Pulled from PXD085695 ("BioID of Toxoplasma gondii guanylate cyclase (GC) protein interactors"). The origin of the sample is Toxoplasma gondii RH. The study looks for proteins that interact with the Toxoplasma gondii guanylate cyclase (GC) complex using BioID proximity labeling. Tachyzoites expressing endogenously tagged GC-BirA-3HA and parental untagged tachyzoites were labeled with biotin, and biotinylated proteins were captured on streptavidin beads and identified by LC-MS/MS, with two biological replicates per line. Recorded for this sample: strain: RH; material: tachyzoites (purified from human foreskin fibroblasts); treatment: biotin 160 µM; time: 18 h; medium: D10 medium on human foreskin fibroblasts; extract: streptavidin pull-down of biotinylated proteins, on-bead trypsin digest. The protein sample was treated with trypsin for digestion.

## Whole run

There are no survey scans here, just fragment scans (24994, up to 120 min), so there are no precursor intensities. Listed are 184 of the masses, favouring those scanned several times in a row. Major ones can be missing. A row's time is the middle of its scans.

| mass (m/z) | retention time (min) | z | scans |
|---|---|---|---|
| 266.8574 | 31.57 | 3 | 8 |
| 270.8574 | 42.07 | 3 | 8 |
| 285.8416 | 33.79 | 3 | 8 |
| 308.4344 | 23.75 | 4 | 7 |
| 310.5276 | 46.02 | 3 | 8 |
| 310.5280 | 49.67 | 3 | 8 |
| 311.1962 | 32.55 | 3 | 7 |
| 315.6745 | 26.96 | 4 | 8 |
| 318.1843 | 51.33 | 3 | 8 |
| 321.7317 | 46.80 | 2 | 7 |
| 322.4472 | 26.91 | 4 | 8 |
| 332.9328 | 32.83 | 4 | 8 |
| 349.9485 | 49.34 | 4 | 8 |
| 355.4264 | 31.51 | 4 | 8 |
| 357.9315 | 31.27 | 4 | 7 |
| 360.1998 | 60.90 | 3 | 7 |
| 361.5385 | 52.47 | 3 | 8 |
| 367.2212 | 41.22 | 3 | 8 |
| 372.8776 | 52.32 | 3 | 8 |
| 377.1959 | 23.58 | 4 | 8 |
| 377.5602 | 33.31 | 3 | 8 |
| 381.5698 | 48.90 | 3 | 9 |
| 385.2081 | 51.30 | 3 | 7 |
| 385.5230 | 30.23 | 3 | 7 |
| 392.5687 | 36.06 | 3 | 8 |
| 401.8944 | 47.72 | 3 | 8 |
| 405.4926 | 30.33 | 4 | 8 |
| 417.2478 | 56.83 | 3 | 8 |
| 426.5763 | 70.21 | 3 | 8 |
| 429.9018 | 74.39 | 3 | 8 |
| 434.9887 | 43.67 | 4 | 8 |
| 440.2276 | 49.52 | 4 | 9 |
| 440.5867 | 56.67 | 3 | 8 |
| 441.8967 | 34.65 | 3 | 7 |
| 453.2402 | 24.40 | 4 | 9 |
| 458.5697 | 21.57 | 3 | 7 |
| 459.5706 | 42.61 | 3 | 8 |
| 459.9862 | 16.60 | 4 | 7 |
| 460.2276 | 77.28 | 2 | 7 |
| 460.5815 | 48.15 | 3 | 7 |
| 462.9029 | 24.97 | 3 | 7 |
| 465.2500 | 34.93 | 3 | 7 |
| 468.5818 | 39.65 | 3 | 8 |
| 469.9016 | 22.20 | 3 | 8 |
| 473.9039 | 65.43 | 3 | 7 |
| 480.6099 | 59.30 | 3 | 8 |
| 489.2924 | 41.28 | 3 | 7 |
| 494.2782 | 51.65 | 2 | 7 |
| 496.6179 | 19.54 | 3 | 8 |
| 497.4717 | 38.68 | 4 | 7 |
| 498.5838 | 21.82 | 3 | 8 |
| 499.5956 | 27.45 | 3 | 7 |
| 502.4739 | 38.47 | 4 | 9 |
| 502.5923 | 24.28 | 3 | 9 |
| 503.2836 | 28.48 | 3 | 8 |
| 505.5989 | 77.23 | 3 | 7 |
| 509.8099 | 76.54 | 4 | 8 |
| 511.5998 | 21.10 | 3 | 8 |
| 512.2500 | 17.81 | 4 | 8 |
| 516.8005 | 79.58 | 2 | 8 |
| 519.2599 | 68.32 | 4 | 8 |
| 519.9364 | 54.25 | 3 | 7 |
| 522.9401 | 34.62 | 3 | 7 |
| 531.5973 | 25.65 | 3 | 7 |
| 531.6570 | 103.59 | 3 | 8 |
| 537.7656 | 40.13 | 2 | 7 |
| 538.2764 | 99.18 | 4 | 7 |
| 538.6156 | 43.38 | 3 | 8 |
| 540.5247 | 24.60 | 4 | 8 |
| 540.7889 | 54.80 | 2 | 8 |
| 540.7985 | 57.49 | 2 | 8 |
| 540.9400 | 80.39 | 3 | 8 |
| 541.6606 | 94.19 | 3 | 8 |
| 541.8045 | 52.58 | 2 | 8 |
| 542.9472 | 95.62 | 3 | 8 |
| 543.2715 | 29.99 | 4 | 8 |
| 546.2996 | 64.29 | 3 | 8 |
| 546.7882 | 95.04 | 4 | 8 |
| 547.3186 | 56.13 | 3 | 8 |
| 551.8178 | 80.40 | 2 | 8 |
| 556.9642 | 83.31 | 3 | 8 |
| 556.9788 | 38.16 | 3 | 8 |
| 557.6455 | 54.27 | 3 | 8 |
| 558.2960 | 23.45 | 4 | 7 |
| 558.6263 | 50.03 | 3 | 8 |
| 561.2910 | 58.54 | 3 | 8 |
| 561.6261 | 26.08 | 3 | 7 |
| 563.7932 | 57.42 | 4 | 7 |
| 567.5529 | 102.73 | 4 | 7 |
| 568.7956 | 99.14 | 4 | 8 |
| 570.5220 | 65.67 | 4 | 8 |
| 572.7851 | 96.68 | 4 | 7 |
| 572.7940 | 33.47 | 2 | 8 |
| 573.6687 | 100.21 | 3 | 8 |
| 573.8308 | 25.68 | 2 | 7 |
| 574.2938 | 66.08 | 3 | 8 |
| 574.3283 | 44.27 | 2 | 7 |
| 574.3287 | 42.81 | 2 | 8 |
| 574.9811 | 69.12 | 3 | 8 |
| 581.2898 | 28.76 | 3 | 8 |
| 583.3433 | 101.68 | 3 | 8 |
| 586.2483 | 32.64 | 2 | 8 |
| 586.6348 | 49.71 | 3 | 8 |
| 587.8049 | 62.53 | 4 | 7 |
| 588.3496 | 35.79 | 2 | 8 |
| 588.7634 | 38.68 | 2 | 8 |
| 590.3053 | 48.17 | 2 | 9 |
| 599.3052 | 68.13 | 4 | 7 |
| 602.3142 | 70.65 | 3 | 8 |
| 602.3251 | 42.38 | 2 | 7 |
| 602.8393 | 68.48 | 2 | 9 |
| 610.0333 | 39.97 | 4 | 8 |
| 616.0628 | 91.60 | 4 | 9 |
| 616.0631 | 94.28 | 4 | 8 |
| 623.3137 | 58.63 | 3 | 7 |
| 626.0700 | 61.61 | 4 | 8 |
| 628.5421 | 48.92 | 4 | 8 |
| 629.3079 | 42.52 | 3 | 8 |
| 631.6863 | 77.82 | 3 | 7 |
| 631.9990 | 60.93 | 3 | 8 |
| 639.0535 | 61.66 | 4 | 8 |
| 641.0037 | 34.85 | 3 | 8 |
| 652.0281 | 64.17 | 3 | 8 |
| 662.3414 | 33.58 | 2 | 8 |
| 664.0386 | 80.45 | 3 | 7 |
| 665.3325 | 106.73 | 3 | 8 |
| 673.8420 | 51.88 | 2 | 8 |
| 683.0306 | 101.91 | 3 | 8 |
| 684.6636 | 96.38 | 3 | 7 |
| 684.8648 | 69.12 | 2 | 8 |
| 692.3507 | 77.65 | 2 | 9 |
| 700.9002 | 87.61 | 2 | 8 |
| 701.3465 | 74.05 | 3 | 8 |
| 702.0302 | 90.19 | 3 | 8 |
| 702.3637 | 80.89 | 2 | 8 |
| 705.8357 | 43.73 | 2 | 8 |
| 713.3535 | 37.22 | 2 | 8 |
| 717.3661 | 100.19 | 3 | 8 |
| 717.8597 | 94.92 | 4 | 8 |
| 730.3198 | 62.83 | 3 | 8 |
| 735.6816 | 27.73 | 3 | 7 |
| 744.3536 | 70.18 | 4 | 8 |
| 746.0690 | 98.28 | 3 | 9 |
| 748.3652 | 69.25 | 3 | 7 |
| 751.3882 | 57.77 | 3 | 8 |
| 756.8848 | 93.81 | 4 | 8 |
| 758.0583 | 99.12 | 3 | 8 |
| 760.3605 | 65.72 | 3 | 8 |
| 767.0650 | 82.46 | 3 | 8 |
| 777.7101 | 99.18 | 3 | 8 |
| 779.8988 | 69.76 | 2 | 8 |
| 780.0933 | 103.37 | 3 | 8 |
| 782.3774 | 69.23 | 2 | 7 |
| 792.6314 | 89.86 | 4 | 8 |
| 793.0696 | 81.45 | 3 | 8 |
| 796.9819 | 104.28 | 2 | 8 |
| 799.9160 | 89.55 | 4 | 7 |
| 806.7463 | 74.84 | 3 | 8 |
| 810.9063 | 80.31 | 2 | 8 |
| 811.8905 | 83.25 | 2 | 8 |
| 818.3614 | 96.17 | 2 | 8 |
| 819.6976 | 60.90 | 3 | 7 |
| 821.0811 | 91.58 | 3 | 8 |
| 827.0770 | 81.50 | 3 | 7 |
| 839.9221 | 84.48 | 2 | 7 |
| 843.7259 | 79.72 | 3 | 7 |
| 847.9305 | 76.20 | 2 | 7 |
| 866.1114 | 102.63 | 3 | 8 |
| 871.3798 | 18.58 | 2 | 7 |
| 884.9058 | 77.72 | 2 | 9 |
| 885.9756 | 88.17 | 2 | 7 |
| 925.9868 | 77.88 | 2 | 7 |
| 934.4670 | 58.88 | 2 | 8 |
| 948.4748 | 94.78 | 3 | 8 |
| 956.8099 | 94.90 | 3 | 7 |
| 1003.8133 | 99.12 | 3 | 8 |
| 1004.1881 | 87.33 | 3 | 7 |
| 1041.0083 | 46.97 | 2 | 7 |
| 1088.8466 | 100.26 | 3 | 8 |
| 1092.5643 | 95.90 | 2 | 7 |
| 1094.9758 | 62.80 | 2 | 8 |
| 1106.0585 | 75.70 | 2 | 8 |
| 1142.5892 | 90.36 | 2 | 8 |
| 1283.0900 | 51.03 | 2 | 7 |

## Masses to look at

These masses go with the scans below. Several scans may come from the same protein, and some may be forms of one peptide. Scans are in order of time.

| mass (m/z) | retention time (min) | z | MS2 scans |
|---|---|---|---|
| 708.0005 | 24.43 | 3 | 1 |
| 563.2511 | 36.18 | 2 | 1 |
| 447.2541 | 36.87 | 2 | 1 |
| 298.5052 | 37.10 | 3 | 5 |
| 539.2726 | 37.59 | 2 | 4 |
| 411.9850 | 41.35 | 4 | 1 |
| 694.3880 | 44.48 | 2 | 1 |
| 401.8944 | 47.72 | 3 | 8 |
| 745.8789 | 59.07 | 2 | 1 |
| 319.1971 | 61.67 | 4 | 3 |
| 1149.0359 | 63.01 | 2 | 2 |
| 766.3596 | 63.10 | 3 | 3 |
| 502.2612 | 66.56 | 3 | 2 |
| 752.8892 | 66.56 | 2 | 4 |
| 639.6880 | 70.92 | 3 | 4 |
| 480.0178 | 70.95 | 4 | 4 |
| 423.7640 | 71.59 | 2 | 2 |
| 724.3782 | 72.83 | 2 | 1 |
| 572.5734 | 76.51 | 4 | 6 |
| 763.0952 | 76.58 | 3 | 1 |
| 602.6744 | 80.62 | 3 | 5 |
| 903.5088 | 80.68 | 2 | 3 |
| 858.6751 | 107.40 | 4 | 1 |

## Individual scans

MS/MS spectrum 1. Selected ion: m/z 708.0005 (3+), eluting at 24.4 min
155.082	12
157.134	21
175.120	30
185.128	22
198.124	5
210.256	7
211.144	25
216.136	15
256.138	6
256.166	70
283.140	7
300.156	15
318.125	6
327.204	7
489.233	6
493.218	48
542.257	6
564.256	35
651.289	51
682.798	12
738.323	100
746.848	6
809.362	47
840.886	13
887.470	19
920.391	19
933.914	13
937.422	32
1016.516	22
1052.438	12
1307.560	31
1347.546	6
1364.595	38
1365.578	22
Assigned peaks:
175.12 → y1 +R
493.22 → y4 +GTC[+57.0215]
564.26 → y5 +A
651.29 → y6 +S
738.32 → y7 +S
809.36 → y8 +A
937.42 → y9 +Q
1052.44 → y10 +D
1307.56 → y13 +PGT
1364.60 → y14 +G
682.80 → y14++
746.85 → y15++ +K
840.89 → y17++ +TS
933.91 → y19++ +AD
256.17 → b3 +AAL
327.20 → b4 +A
318.13 → y2-NH3
920.39 → y9-NH3
1347.55 → y14-NH3
155.08 → int. GP
157.13 → int. AL-CO
185.13 → int. AL
198.12 → int. SK-H2O
216.14 → int. SK
300.16 → int. LAD
ID: AALADTSKGPGTDQASSAGTC[+57.0215]R, confident

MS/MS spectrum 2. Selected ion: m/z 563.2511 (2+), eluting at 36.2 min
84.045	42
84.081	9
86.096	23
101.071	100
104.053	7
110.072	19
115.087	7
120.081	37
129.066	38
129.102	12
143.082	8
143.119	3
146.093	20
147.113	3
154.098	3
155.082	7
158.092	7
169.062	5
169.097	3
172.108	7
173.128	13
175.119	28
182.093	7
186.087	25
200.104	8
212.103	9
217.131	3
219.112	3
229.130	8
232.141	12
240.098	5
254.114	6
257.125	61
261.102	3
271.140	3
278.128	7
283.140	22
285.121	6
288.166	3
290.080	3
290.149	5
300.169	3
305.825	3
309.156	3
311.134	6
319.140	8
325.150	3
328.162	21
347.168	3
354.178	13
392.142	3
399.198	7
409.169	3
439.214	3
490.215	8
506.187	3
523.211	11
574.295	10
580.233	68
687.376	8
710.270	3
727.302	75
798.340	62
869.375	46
Assigned peaks:
175.12 → y1 +R
278.13 → y2 +C
409.17 → y3 +M
523.21 → y4 +N
580.23 → y5 +G
727.30 → y6 +F
798.34 → y7 +A
869.38 → y8 +A
129.07 → b2 +AG
257.13 → b3 +Q
328.16 → b4 +A
399.20 → b5 +A
158.09 → y1-NH3
261.10 → y2-NH3
392.14 → y3-NH3
506.19 → y4-NH3
710.27 → y6-NH3
240.10 → b3-NH3
311.13 → b4-NH3
101.07 → a2
229.13 → a3
300.17 → a4
115.09 → int. AA-CO
143.08 → int. AA
172.11 → int. QA-CO
186.09 → int. GQ
200.10 → int. QA
219.11 → int. AF
271.14 → int. QAA
290.15 → int. AAF
319.14 → int. FGN
84.05 → immonium Q-NH3
104.05 → immonium M
120.08 → immonium F
ID: AGQAAFGNMCR, confident

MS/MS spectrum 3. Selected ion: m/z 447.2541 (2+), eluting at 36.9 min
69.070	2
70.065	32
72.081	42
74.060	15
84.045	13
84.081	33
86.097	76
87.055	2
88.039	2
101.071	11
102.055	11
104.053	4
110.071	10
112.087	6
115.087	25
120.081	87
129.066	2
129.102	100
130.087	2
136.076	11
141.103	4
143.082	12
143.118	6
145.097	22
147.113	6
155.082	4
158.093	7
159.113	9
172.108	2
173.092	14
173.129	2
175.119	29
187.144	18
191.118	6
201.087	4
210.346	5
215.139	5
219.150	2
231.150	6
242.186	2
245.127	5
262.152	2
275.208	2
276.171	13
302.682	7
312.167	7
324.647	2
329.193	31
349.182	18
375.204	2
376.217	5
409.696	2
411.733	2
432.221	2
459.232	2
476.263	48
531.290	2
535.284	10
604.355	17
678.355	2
Assigned peaks:
175.12 → y1 +R
329.19 → y3 +PG
476.26 → y4 +F
604.36 → y5 +K
302.68 → y5++
376.22 → y6++ +F
411.73 → y7++ +A
143.08 → b2 +AA
158.09 → y1-NH3
312.17 → y3-NH3
459.23 → y4-NH3
115.09 → a2
262.15 → a3
70.07 → immonium P
84.08 → immonium K-NH3
112.09 → immonium R-NH3
120.08 → immonium F
ID: AAFKFPGR, confident

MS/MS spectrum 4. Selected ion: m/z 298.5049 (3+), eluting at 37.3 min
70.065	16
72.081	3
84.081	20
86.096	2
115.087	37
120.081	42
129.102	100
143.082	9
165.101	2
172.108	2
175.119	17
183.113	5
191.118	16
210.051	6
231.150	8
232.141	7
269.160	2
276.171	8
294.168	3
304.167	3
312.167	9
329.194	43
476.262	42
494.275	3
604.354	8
Same neutral mass as scan 3, in a different charge state and at about the same time. Shared peaks include scan 3's b2, y1, y3, y4 and y5.
Assigned peaks:
175.12 → y1 +R
232.14 → y2 +G
329.19 → y3 +P
165.10 → y3++
476.26 → y4 +F
604.35 → y5 +K
143.08 → b2 +AA
312.17 → y3-NH3
294.17 → y5-NH3++
115.09 → a2
276.17 → int. FK
494.28 → int. AFKF
70.07 → immonium P
84.08 → immonium K-NH3
120.08 → immonium F
ID: AAFKFPGR, confident

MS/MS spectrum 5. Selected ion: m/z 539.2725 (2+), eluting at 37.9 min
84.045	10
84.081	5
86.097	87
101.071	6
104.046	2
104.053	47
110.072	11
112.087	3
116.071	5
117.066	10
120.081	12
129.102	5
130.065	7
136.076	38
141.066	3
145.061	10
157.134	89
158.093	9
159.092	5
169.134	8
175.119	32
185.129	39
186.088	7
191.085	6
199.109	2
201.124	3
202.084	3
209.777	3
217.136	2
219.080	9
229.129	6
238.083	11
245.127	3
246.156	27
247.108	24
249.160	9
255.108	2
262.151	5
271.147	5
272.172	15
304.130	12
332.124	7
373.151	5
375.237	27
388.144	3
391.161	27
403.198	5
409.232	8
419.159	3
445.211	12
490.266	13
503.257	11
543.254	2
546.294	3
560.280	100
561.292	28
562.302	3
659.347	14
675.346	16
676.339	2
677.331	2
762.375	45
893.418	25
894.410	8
Assigned peaks:
175.12 → y1 +R
262.15 → y2 +S
375.24 → y3 +L
490.27 → y4 +D
561.29 → y5 +A
675.35 → y6 +N
762.38 → y7 +S
893.42 → y8 +M
185.13 → b2 +AL
403.20 → b4 +MS
158.09 → y1-NH3
245.13 → y2-NH3
157.13 → a2
186.09 → int. NA
191.09 → int. MS-CO
201.12 → int. LS
202.08 → int. SN
219.08 → int. MS
388.14 → int. SNAD
86.10 → immonium L/I
104.05 → immonium M
112.09 → immonium R-NH3
ID: ALMSNADLSR, confident

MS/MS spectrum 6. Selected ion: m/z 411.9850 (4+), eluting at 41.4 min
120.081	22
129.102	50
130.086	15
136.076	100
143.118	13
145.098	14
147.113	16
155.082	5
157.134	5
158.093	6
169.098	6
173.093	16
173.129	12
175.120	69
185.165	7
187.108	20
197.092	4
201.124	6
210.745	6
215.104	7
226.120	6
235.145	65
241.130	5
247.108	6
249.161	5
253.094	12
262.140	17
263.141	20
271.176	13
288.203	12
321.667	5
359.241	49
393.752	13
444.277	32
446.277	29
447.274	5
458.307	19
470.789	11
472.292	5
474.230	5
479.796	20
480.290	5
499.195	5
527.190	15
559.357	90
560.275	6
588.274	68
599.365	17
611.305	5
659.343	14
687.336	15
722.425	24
Assigned peaks:
175.12 → y1 +R
393.75 → y7++
444.28 → y8++ +T
479.80 → y9++ +A
474.23 → b4
588.27 → b5 +N
687.34 → b6 +V
158.09 → y1-NH3
599.37 → y5-NH3
470.79 → y9-H2O++
241.13 → b2-NH3
ID: TRESNVATAVTALRR, probable

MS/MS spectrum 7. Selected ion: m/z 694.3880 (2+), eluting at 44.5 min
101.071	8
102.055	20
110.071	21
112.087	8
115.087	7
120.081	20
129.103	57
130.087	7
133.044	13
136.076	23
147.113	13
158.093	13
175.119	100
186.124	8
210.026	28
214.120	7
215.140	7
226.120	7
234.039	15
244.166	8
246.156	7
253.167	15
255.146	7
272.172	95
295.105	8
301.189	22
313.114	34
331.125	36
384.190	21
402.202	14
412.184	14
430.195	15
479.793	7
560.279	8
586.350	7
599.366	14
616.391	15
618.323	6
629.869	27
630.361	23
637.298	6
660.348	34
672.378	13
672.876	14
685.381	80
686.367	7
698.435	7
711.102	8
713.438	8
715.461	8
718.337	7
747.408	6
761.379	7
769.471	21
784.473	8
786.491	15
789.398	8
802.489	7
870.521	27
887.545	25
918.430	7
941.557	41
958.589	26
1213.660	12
Relative to scan 6, this peptide measures about 257.15 Da lighter. The peaks in common include that scan's y1 and y9++. Shifted by that mass: that scan's b5 to 331.13 (b3 here), b6 to 430.20 (b4 here).
Assigned peaks:
175.12 → y1 +R
616.39 → y5
715.46 → y6 +V
786.49 → y7 +A
887.55 → y8 +T
958.59 → y9 +A
479.79 → y9++
586.35 → y11++ +NV
629.87 → y12++ +S
331.13 → b3 +ESN
430.20 → b4 +V
1213.66 → b12
158.09 → y1-NH3
599.37 → y5-NH3
698.44 → y6-NH3
769.47 → y7-NH3
870.52 → y8-NH3
941.56 → y9-NH3
313.11 → b3-H2O
412.18 → b4-H2O
102.06 → a1
402.20 → a4
685.38 → prec-H2O++
186.12 → int. NV-CO
214.12 → int. NV
112.09 → immonium R-NH3
ID: ESNVATAVTALRR, confident

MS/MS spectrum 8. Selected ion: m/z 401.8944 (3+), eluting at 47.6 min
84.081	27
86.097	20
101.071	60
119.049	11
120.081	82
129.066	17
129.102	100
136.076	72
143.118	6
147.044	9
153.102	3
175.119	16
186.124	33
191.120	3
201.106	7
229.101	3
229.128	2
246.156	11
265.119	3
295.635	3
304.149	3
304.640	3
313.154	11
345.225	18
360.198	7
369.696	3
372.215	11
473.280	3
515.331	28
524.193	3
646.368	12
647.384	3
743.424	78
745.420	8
Assigned peaks:
175.12 → y1 +R
246.16 → y2 +A
345.23 → y3 +V
515.33 → y5 +GL
646.37 → y6 +M
743.42 → y7 +P
372.22 → y7++
129.07 → b2 +GA
229.13 → y2-NH3
101.07 → a2
186.12 → int. GK
201.11 → int. PM-CO
229.10 → int. PM
84.08 → immonium K-NH3
86.10 → immonium L/I
120.08 → immonium F
ID: GAFGKPMGLVAR, confident

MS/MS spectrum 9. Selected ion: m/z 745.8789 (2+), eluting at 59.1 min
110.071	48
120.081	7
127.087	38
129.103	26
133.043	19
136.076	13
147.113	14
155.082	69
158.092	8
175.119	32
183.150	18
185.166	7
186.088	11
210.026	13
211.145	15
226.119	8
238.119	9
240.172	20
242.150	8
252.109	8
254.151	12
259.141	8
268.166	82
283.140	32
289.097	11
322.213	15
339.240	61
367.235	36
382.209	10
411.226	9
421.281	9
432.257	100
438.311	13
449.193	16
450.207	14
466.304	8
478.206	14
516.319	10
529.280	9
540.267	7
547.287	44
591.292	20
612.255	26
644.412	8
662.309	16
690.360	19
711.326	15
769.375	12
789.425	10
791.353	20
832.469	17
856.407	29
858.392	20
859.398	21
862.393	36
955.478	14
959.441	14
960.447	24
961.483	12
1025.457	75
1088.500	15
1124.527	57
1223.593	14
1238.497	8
Assigned peaks:
175.12 → y1 +R
432.26 → y4 +GVT
547.29 → y5 +N[+0.9840]
662.31 → y6 +D
791.35 → y7 +E
862.39 → y8 +A
1025.46 → y9 +Y
1124.53 → y10 +V
1223.59 → y11 +V
155.08 → b2 +GP
268.17 → b3 +L
367.24 → b4 +V
466.30 → b5 +V
158.09 → y1-NH3
259.14 → y2-NH3
127.09 → a2
240.17 → a3
339.24 → a4
438.31 → a5
183.15 → int. PL-CO
211.15 → int. PL
136.08 → immonium Y
ID: GPLVVYAEDN[+0.9840]GVTR, confident

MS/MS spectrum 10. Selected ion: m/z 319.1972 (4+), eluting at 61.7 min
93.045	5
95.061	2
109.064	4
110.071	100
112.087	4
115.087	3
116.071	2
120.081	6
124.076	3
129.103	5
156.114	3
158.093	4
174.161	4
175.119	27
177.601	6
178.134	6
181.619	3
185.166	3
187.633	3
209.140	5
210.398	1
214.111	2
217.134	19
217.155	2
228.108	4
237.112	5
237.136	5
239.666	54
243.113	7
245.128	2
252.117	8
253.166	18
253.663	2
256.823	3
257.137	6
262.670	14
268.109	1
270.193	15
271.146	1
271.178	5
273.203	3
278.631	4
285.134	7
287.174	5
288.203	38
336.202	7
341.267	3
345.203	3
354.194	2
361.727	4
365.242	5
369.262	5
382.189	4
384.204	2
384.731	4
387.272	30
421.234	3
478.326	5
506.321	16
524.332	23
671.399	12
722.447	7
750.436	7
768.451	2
Assigned peaks:
175.12 → y1 +R
288.20 → y2 +L
387.27 → y3 +V
524.33 → y4 +H
262.67 → y4++
671.40 → y5 +F
336.20 → y5++
768.45 → y6 +P
384.73 → y6++
256.82 → y6+++
270.19 → b2 +IR
369.26 → b3 +V
506.32 → b4 +H
253.66 → b4++
750.44 → b6 +PF
158.09 → y1-NH3
271.18 → y2-NH3
253.17 → b2-NH3
341.27 → a3
478.33 → a4
722.45 → a6
209.14 → int. VH-CO
217.13 → int. PF-CO
237.14 → int. VH
245.13 → int. PF
285.13 → int. FH
382.19 → int. HPF
384.20 → int. FHV
110.07 → immonium H
112.09 → immonium R-NH3
120.08 → immonium F
ID: IRVHPFHVLR, confident

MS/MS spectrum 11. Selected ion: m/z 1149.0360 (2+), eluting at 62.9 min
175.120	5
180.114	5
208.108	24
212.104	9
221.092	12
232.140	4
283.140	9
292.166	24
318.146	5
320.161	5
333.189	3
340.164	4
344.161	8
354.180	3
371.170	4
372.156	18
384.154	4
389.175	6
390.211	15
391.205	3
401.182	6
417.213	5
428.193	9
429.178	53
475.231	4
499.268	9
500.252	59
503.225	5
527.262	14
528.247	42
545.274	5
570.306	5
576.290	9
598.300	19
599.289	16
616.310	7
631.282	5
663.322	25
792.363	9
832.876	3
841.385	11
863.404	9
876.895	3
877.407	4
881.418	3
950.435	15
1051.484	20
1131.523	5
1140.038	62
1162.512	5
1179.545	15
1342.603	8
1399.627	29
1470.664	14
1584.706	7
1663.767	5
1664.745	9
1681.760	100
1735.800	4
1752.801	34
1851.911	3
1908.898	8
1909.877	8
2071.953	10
Assigned peaks:
175.12 → y1 +R
232.14 → y2 +G
333.19 → y3 +T
390.21 → y4 +G
576.29 → y5 +W
663.32 → y6 +S
792.36 → y7 +E
863.40 → y8 +A
950.44 → y9 +S
1051.48 → y10 +T
1179.55 → y11 +Q
1342.60 → y12 +Y
1399.63 → y13 +G
1470.66 → y14 +A
1584.71 → y15 +N
1681.76 → y16 +P
841.39 → y16++
1752.80 → y17 +A
876.90 → y17++
1908.90 → y19 +GV
2071.95 → y20 +Y
545.27 → b5
616.31 → b6 +A
1162.51 → y11-NH3
1664.75 → y16-NH3
832.88 → y16-NH3++
208.11 → b2-H2O
371.17 → b3-H2O
372.16 → b3-NH3
428.19 → b4-H2O
429.18 → b4-NH3
527.26 → b5-H2O
528.25 → b5-NH3
598.30 → b6-H2O
599.29 → b6-NH3
881.42 → b9-NH3
1140.04 → prec-H2O++
212.10 → int. PN
221.09 → int. YG
283.14 → int. APN
318.15 → int. PYG
320.16 → int. YGV
340.16 → int. PNAG
354.18 → int. APNA
417.21 → int. PYGV
503.23 → int. PNAGY
631.28 → int. PNAGYQ
ID: QPYGVAPNAGYQTSAESWGTGR, confident

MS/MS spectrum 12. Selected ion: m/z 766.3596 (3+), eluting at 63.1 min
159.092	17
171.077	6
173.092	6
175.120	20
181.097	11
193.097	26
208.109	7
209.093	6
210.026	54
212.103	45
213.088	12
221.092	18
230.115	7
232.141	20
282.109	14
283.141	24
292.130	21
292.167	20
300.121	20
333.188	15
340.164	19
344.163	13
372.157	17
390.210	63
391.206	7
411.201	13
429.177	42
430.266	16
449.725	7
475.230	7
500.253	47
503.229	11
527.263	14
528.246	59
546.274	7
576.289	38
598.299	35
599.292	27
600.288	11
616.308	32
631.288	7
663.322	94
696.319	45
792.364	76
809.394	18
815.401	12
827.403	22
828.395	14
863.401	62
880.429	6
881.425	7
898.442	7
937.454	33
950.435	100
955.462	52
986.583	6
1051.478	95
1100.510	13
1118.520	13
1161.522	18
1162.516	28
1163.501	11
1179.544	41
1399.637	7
The same neutral mass as scan 11, in a different charge state and at about the same time. The peaks in common include that scan's y5, y6, y7, y8, y9, y10, y11 and y13.
Assigned peaks:
175.12 → y1 +R
232.14 → y2 +G
333.19 → y3 +T
390.21 → y4 +G
576.29 → y5 +W
663.32 → y6 +S
792.36 → y7 +E
863.40 → y8 +A
950.44 → y9 +S
1051.48 → y10 +T
1179.54 → y11 +Q
1399.64 → y13 +GY
616.31 → b6
827.40 → b8 +PN
898.44 → b9 +A
955.46 → b10 +G
1118.52 → b11 +Y
1161.52 → y11-H2O
1162.52 → y11-NH3
208.11 → b2-H2O
209.09 → b2-NH3
372.16 → b3-NH3
429.18 → b4-NH3
527.26 → b5-H2O
528.25 → b5-NH3
598.30 → b6-H2O
809.39 → b8-H2O
880.43 → b9-H2O
881.43 → b9-NH3
937.45 → b10-H2O
1100.51 → b11-H2O
193.10 → int. YG-CO
212.10 → int. PN
221.09 → int. YG
230.12 → int. QT
283.14 → int. APN
292.13 → int. YQ
340.16 → int. PNAG
503.23 → int. PNAGY
631.29 → int. PNAGYQ
159.09 → immonium W
ID: QPYGVAPNAGYQTSAESWGTGR, confident

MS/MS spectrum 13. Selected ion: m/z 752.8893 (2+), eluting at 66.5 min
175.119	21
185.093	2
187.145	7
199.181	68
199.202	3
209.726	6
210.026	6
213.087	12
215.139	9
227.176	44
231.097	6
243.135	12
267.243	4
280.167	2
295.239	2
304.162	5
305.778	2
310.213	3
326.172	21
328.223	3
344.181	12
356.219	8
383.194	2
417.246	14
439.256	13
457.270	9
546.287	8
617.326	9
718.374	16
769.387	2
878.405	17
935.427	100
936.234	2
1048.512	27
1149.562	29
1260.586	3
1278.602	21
Assigned peaks:
175.12 → y1 +R
304.16 → y2 +E
417.25 → y3 +L
546.29 → y4 +E
617.33 → y5 +A
718.37 → y6 +T
878.41 → y7 +C[+57.0215]
935.43 → y8 +G
1048.51 → y9 +L
1149.56 → y10 +T
1278.60 → y11 +E
227.18 → b2 +IL
356.22 → b3 +E
457.27 → b4 +T
1260.59 → y11-H2O
439.26 → b4-H2O
769.39 → b7-H2O
199.18 → a2
328.22 → a3
187.15 → int. TL-CO
213.09 → int. ET-H2O
215.14 → int. TL
231.10 → int. ET
243.14 → int. LE
326.17 → int. LET-H2O
344.18 → int. LET
ID: ILETLGC[+57.0215]TAELER, confident

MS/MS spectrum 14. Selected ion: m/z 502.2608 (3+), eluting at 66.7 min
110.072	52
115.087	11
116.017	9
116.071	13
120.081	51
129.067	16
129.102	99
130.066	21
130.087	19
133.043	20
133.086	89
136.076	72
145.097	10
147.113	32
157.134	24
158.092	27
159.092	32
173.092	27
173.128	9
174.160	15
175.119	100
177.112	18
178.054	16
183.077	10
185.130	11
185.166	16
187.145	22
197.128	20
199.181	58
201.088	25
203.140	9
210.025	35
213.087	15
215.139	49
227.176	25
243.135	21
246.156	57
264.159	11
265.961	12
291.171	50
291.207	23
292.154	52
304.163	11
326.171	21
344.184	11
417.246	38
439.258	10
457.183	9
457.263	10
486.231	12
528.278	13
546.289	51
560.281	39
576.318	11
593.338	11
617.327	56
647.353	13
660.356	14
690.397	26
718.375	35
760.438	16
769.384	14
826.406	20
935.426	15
Same neutral mass as scan 13, in a different charge state and at about the same time. Recurring here: scan 13's b4, y1, y2, y3, y4, y5, y6 and y8.
Assigned peaks:
175.12 → y1 +R
304.16 → y2 +E
417.25 → y3 +L
546.29 → y4 +E
617.33 → y5 +A
718.38 → y6 +T
935.43 → y8 +GC[+57.0215]
227.18 → b2 +IL
457.26 → b4 +ET
158.09 → y1-NH3
528.28 → y4-H2O
439.26 → b4-H2O
199.18 → a2
326.17 → int. LET-H2O
344.18 → int. LET
133.04 → immonium C(cam)
ID: ILETLGC[+57.0215]TAELER, confident

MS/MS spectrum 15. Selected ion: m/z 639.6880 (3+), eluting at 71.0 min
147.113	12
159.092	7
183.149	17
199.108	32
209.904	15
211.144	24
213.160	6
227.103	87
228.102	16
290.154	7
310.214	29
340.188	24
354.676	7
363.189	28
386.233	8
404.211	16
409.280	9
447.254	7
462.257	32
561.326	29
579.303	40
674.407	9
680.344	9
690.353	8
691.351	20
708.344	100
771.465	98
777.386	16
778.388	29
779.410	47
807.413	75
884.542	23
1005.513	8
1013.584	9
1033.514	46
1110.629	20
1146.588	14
Assigned peaks:
147.11 → y1 +K
363.19 → y3 +SE
462.26 → y4 +V
561.33 → y5 +V
674.41 → y6 +L
771.47 → y7 +P
386.23 → y7++
884.54 → y8 +L
1013.58 → y9 +E
579.30 → b5
290.15 → b5++
708.34 → b6 +E
354.68 → b6++
807.41 → b7 +V
404.21 → b7++
1033.51 → b9 +PE
1146.59 → b10 +L
447.25 → b4-NH3
1005.51 → a9
183.15 → int. LP-CO
199.11 → int. PE-CO
211.14 → int. LP
213.16 → int. LV
227.10 → int. PE
310.21 → int. PLV
340.19 → int. PEL
409.28 → int. PLVV
ID: GHRIDEVPELPLVVSEK, confident

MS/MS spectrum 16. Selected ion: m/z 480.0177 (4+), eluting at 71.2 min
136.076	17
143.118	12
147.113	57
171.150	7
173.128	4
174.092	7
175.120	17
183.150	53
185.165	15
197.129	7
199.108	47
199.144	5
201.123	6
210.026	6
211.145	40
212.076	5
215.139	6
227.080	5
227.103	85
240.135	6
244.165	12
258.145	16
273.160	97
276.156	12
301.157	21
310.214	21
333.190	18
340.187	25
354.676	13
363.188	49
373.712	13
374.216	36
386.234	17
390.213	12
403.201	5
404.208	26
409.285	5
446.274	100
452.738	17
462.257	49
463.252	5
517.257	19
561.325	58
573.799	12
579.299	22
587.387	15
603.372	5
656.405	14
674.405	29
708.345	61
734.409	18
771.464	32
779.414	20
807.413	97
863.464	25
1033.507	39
Same neutral mass as scan 15, at another charge and at about the same time. Shared peaks include that scan's b9, y1, y3, y4, y5, y6, y7 and y7++.
Assigned peaks:
147.11 → y1 +K
276.16 → y2 +E
363.19 → y3 +S
462.26 → y4 +V
561.33 → y5 +V
674.41 → y6 +L
771.46 → y7 +P
386.23 → y7++
579.30 → b5
708.35 → b6 +E
354.68 → b6++
807.41 → b7 +V
404.21 → b7++
452.74 → b8++ +P
1033.51 → b9 +E
517.26 → b9++
573.80 → b10++ +L
258.15 → y2-H2O
656.41 → y6-H2O
779.41 → a7
171.15 → int. VV-CO
183.15 → int. LP-CO
197.13 → int. VP
199.11 → int. PE-CO
199.14 → int. VV
211.15 → int. LP
227.10 → int. PE
310.21 → int. PLV
340.19 → int. PEL
409.29 → int. PLVV
ID: GHRIDEVPELPLVVSEK, confident

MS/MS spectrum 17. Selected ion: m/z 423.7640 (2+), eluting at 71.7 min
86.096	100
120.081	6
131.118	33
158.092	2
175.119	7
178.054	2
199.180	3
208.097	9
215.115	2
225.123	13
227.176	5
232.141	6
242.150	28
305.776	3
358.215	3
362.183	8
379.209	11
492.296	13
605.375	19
Assigned peaks:
175.12 → y1 +R
232.14 → y2 +G
379.21 → y3 +F
492.30 → y4 +L
605.38 → y5 +L
242.15 → b2 +LQ
158.09 → y1-NH3
215.12 → y2-NH3
362.18 → y3-NH3
225.12 → b2-NH3
199.18 → int. LL-CO
227.18 → int. LL
86.10 → immonium L/I
120.08 → immonium F
ID: LQLLFGR, confident

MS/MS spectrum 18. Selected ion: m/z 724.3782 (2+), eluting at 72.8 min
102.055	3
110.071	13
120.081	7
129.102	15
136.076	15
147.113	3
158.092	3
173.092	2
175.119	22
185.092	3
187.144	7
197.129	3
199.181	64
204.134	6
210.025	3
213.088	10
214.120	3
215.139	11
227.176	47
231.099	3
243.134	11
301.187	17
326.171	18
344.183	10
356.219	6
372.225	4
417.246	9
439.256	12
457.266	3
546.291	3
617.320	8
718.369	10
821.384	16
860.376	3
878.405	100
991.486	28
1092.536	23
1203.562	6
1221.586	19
Relative to scan 14, this peptide measures about 57.02 Da lighter. The peaks in common include scan 14's b2, b4, y1, y3, y4, y5 and y6. Shifted by that mass: that scan's y8 to 878.41.
Assigned peaks:
175.12 → y1 +R
417.25 → y3 +LE
546.29 → y4 +E
617.32 → y5 +A
718.37 → y6 +T
821.38 → y7 +C
878.41 → y8 +G
991.49 → y9 +L
1092.54 → y10 +T
1221.59 → y11 +E
227.18 → b2 +IL
356.22 → b3 +E
457.27 → b4 +T
158.09 → y1-NH3
1203.56 → y11-H2O
439.26 → b4-H2O
199.18 → a2
173.09 → int. TA
187.14 → int. TL-CO
197.13 → int. TL-H2O
213.09 → int. ET-H2O
215.14 → int. TL
231.10 → int. ET
243.13 → int. LE
326.17 → int. LET-H2O
344.18 → int. LET
102.06 → immonium E
ID: ILETLGCTAELER, confident

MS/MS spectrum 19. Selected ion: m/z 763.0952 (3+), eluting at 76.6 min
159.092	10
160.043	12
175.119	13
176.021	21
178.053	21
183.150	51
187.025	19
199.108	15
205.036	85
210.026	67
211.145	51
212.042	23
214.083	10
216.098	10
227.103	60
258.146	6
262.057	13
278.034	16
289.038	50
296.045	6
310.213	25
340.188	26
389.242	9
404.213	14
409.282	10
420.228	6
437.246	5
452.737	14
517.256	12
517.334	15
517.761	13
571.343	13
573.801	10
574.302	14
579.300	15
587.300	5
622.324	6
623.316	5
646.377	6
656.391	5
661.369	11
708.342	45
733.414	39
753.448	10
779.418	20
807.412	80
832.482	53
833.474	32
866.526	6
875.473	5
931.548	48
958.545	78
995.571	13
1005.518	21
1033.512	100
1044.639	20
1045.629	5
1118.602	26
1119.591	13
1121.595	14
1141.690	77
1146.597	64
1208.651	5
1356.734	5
Relative to scan 15, this peptide measures about 370.22 Da heavier. Shared peaks include that scan's b5, b6, b7, b7++, b9 and b10. Shifted by that mass: that scan's y1 to 517.33 (y4 here), y3 to 733.41 (y6 here), y4 to 832.48 (y7 here), y5 to 931.55 (y8 here), y6 to 1044.64 (y9 here).
Assigned peaks:
389.24 → y3 +LEK
517.33 → y4 +K
646.38 → y5 +E
733.41 → y6 +S
832.48 → y7 +V
931.55 → y8 +V
1044.64 → y9 +L
1141.69 → y10 +P
571.34 → y10++
579.30 → b5
708.34 → b6 +E
807.41 → b7 +V
404.21 → b7++
452.74 → b8++ +P
1033.51 → b9 +E
517.26 → b9++
1146.60 → b10 +L
573.80 → b10++
622.32 → b11++ +P
1356.73 → b12 +L
258.15 → y2-H2O
779.42 → a7
1005.52 → a9
1118.60 → a10
183.15 → int. LP-CO
199.11 → int. PE-CO
211.15 → int. LP
227.10 → int. PE
310.21 → int. PLV
340.19 → int. PEL
409.28 → int. PLVV
517.76 → b9++ iso1
574.30 → b10++ iso1
ID: GHRIDEVPELPLVVSEKLEK, confident

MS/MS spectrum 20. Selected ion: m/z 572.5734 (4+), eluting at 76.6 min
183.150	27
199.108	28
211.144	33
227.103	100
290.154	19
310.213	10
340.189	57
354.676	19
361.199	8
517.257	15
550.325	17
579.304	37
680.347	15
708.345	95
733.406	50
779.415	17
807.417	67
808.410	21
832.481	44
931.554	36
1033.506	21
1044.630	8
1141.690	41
The same neutral mass as scan 19, at another charge and at about the same time. The peaks in common include scan 19's b7, b9, b9++, y6, y7, y8, y9 and y10.
Assigned peaks:
733.41 → y6
832.48 → y7 +V
931.55 → y8 +V
1044.63 → y9 +L
1141.69 → y10 +P
579.30 → b5
290.15 → b5++
708.35 → b6 +E
354.68 → b6++
807.42 → b7 +V
1033.51 → b9 +PE
517.26 → b9++
680.35 → a6
779.42 → a7
183.15 → int. LP-CO
199.11 → int. PE-CO
211.14 → int. LP
227.10 → int. PE
310.21 → int. PLV
340.19 → int. PEL
550.33 → int. PELPL
ID: GHRIDEVPELPLVVSEKLEK, probable

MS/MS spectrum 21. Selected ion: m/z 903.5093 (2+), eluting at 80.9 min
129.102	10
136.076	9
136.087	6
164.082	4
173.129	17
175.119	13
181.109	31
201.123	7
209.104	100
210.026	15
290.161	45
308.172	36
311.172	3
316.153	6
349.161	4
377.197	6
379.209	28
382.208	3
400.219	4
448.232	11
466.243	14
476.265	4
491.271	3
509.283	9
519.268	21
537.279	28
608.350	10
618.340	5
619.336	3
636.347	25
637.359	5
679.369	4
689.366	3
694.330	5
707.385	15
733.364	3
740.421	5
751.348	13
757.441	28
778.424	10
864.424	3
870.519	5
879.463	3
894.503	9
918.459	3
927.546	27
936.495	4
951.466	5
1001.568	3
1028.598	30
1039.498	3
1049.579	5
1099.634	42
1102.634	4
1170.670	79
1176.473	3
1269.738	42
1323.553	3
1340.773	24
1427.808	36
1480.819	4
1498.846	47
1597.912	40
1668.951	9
Assigned peaks:
175.12 → y1 +R
377.20 → y3 +MA
476.27 → y4 +V
757.44 → y7 +PAL
870.52 → y8 +L
927.55 → y9 +G
1028.60 → y10 +T
1099.63 → y11 +A
1170.67 → y12 +A
1269.74 → y13 +V
1340.77 → y14 +A
1427.81 → y15 +S
1498.85 → y16 +A
1597.91 → y17 +V
1668.95 → y18 +A
209.10 → b2 +HA
308.17 → b3 +V
379.21 → b4 +A
466.24 → b5 +S
537.28 → b6 +A
636.35 → b7 +V
707.39 → b8 +A
778.42 → b9 +A
879.46 → b10 +T
936.50 → b11 +G
1049.58 → b12 +L
740.42 → y7-NH3
290.16 → b3-H2O
448.23 → b5-H2O
519.27 → b6-H2O
618.34 → b7-H2O
181.11 → a2
509.28 → a6
608.35 → a7
894.50 → prec-H2O++
ID: HAVASAVAATGLPALVMAR, confident

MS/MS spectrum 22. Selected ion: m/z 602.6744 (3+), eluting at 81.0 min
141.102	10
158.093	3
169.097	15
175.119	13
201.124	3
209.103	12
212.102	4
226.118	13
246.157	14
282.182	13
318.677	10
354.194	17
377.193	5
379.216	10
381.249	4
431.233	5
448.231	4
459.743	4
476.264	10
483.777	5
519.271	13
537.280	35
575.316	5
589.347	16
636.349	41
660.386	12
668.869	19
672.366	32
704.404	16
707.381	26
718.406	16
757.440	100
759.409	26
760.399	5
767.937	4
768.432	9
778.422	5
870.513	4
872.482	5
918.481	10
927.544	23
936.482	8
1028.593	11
Same neutral mass as scan 21, in a different charge state and at about the same time. The peaks in common include scan 21's b11, y1, y3, y4, y7, y8, y9 and y10.
Assigned peaks:
175.12 → y1 +R
246.16 → y2 +A
377.19 → y3 +M
476.26 → y4 +V
589.35 → y5 +L
660.39 → y6 +A
757.44 → y7 +P
870.51 → y8 +L
927.54 → y9 +G
1028.59 → y10 +T
209.10 → b2 +HA
379.22 → b4 +VA
537.28 → b6 +SA
636.35 → b7 +V
318.68 → b7++
707.38 → b8 +A
354.19 → b8++
778.42 → b9 +A
936.48 → b11 +TG
158.09 → y1-NH3
448.23 → b5-H2O
519.27 → b6-H2O
760.40 → b9-H2O
431.23 → b10-H2O++
918.48 → b11-H2O
459.74 → b11-H2O++
141.10 → int. PA-CO
169.10 → int. PA
282.18 → int. LPA
381.25 → int. PALV
ID: HAVASAVAATGLPALVMAR, confident

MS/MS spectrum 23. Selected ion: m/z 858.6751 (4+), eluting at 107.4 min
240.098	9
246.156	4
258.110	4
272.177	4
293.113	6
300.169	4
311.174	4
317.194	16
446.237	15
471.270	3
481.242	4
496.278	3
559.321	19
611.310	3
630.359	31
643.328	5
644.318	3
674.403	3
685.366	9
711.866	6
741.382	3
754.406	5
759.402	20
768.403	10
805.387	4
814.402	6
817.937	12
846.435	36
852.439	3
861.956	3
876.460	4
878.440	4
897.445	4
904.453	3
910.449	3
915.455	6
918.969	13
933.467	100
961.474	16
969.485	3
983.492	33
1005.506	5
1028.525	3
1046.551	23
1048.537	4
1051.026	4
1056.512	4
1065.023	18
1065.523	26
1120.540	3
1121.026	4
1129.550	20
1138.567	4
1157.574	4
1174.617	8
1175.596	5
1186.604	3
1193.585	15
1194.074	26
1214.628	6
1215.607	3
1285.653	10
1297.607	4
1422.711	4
Assigned peaks:
246.16 → y2 +AR
317.19 → y3 +A
446.24 → y4 +E
559.32 → y5 +L
630.36 → y6 +A
759.40 → y7 +E
846.44 → y8 +S
933.47 → y9 +S
1046.55 → y10 +I
1174.62 → y11 +Q
471.27 → b4
685.37 → b6 +VD
814.40 → b7 +E
961.47 → b8 +F
481.24 → b8++
1214.63 → b11 +PGV
1285.65 → b12 +A
643.33 → b12++
1422.71 → b13 +H
711.87 → b13++
768.40 → b14++ +L
817.94 → b15++ +V
918.97 → b17++ +SD
983.49 → b18++ +E
1065.02 → b19++ +Y
1129.55 → b20++ +E
1193.59 → b21++ +Q
300.17 → y3-NH3
741.38 → y7-H2O
915.46 → y9-H2O
1157.57 → y11-NH3
852.44 → b16-H2O++
910.45 → b17-NH3++
1056.51 → b19-NH3++
1120.54 → b20-H2O++
1121.03 → b20-NH3++
240.10 → int. EQ-H2O
258.11 → int. EQ
293.11 → int. EY
1065.52 → b19++ iso1
ID: KRADVDEFPGVAHLVSDEYEQISSEALEAAR, confident

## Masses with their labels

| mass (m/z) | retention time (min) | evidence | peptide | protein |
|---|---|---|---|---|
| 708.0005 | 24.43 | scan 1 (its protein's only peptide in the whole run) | AALADTSKGPGTDQASSAGTC[+57.0215]R | protein-tyrosine-phosphatase (V4Z826) (rests on one peptide) |
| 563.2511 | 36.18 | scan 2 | AGQAAFGNMCR | Ribosomal protein RPL4 (A0A125YJY9) |
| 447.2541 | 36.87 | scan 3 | AAFKFPGR | 60S ribosomal protein L10, putative (B9PTX0) |
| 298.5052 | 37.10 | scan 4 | AAFKFPGR | 60S ribosomal protein L10, putative (B9PTX0) |
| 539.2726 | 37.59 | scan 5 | ALMSNADLSR | Ribosomal protein RPL4 (A0A125YJY9) |
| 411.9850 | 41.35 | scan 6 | TRESNVATAVTALRR | 60S ribosomal protein L10, putative (B9PTX0) |
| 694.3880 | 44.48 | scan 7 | ESNVATAVTALRR | 60S ribosomal protein L10, putative (B9PTX0) |
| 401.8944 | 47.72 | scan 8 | GAFGKPMGLVAR | 60S ribosomal protein L10, putative (B9PTX0) |
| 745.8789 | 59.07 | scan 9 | GPLVVYAEDN[+0.9840]GVTR | Ribosomal protein RPL4 (A0A125YJY9) |
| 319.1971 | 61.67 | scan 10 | IRVHPFHVLR | 60S ribosomal protein L10, putative (B9PTX0) |
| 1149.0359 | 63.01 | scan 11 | QPYGVAPNAGYQTSAESWGTGR | Ribosomal protein RPL4 (A0A125YJY9) |
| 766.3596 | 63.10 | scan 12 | QPYGVAPNAGYQTSAESWGTGR | Ribosomal protein RPL4 (A0A125YJY9) |
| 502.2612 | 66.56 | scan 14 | ILETLGC[+57.0215]TAELER | Ribosomal protein RPL4 (A0A125YJY9) |
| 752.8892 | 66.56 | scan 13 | ILETLGC[+57.0215]TAELER | Ribosomal protein RPL4 (A0A125YJY9) |
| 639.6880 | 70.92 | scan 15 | GHRIDEVPELPLVVSEK | Ribosomal protein RPL4 (A0A125YJY9) |
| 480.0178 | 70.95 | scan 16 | GHRIDEVPELPLVVSEK | Ribosomal protein RPL4 (A0A125YJY9) |
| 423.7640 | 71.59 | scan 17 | LQLLFGR | Ribosomal protein RPL4 (A0A125YJY9) |
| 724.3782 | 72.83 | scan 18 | ILETLGCTAELER | Ribosomal protein RPL4 (A0A125YJY9) |
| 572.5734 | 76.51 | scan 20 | GHRIDEVPELPLVVSEKLEK | Ribosomal protein RPL4 (A0A125YJY9) |
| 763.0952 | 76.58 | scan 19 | GHRIDEVPELPLVVSEKLEK | Ribosomal protein RPL4 (A0A125YJY9) |
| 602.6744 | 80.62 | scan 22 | HAVASAVAATGLPALVMAR | Ribosomal protein RPL4 (A0A125YJY9) |
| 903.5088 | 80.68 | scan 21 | HAVASAVAATGLPALVMAR | Ribosomal protein RPL4 (A0A125YJY9) |
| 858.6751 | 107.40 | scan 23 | KRADVDEFPGVAHLVSDEYEQISSEALEAAR | 60S ribosomal protein L10, putative (B9PTX0) |

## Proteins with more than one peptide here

- Scans 2, 5, 9, 11, 12, 13, 14, 15, 16, 17, 18, 19, 20, 21 and 22: 9 peptides of Ribosomal protein RPL4 (TGVEG_309120, A0A125YJY9). These scans cover residues 82-103, 119-129, 154-192, 202-214, 239-252, 293-299 and 317-326 of its 448 residues.
- Scans 3, 4, 6, 7, 8, 10 and 23: 6 peptides of 60S ribosomal protein L10, putative (BN1205_082480, B9PTX0). These scans cover residues 39-69, 89-98, 117-128 and 140-162 of its 221 residues.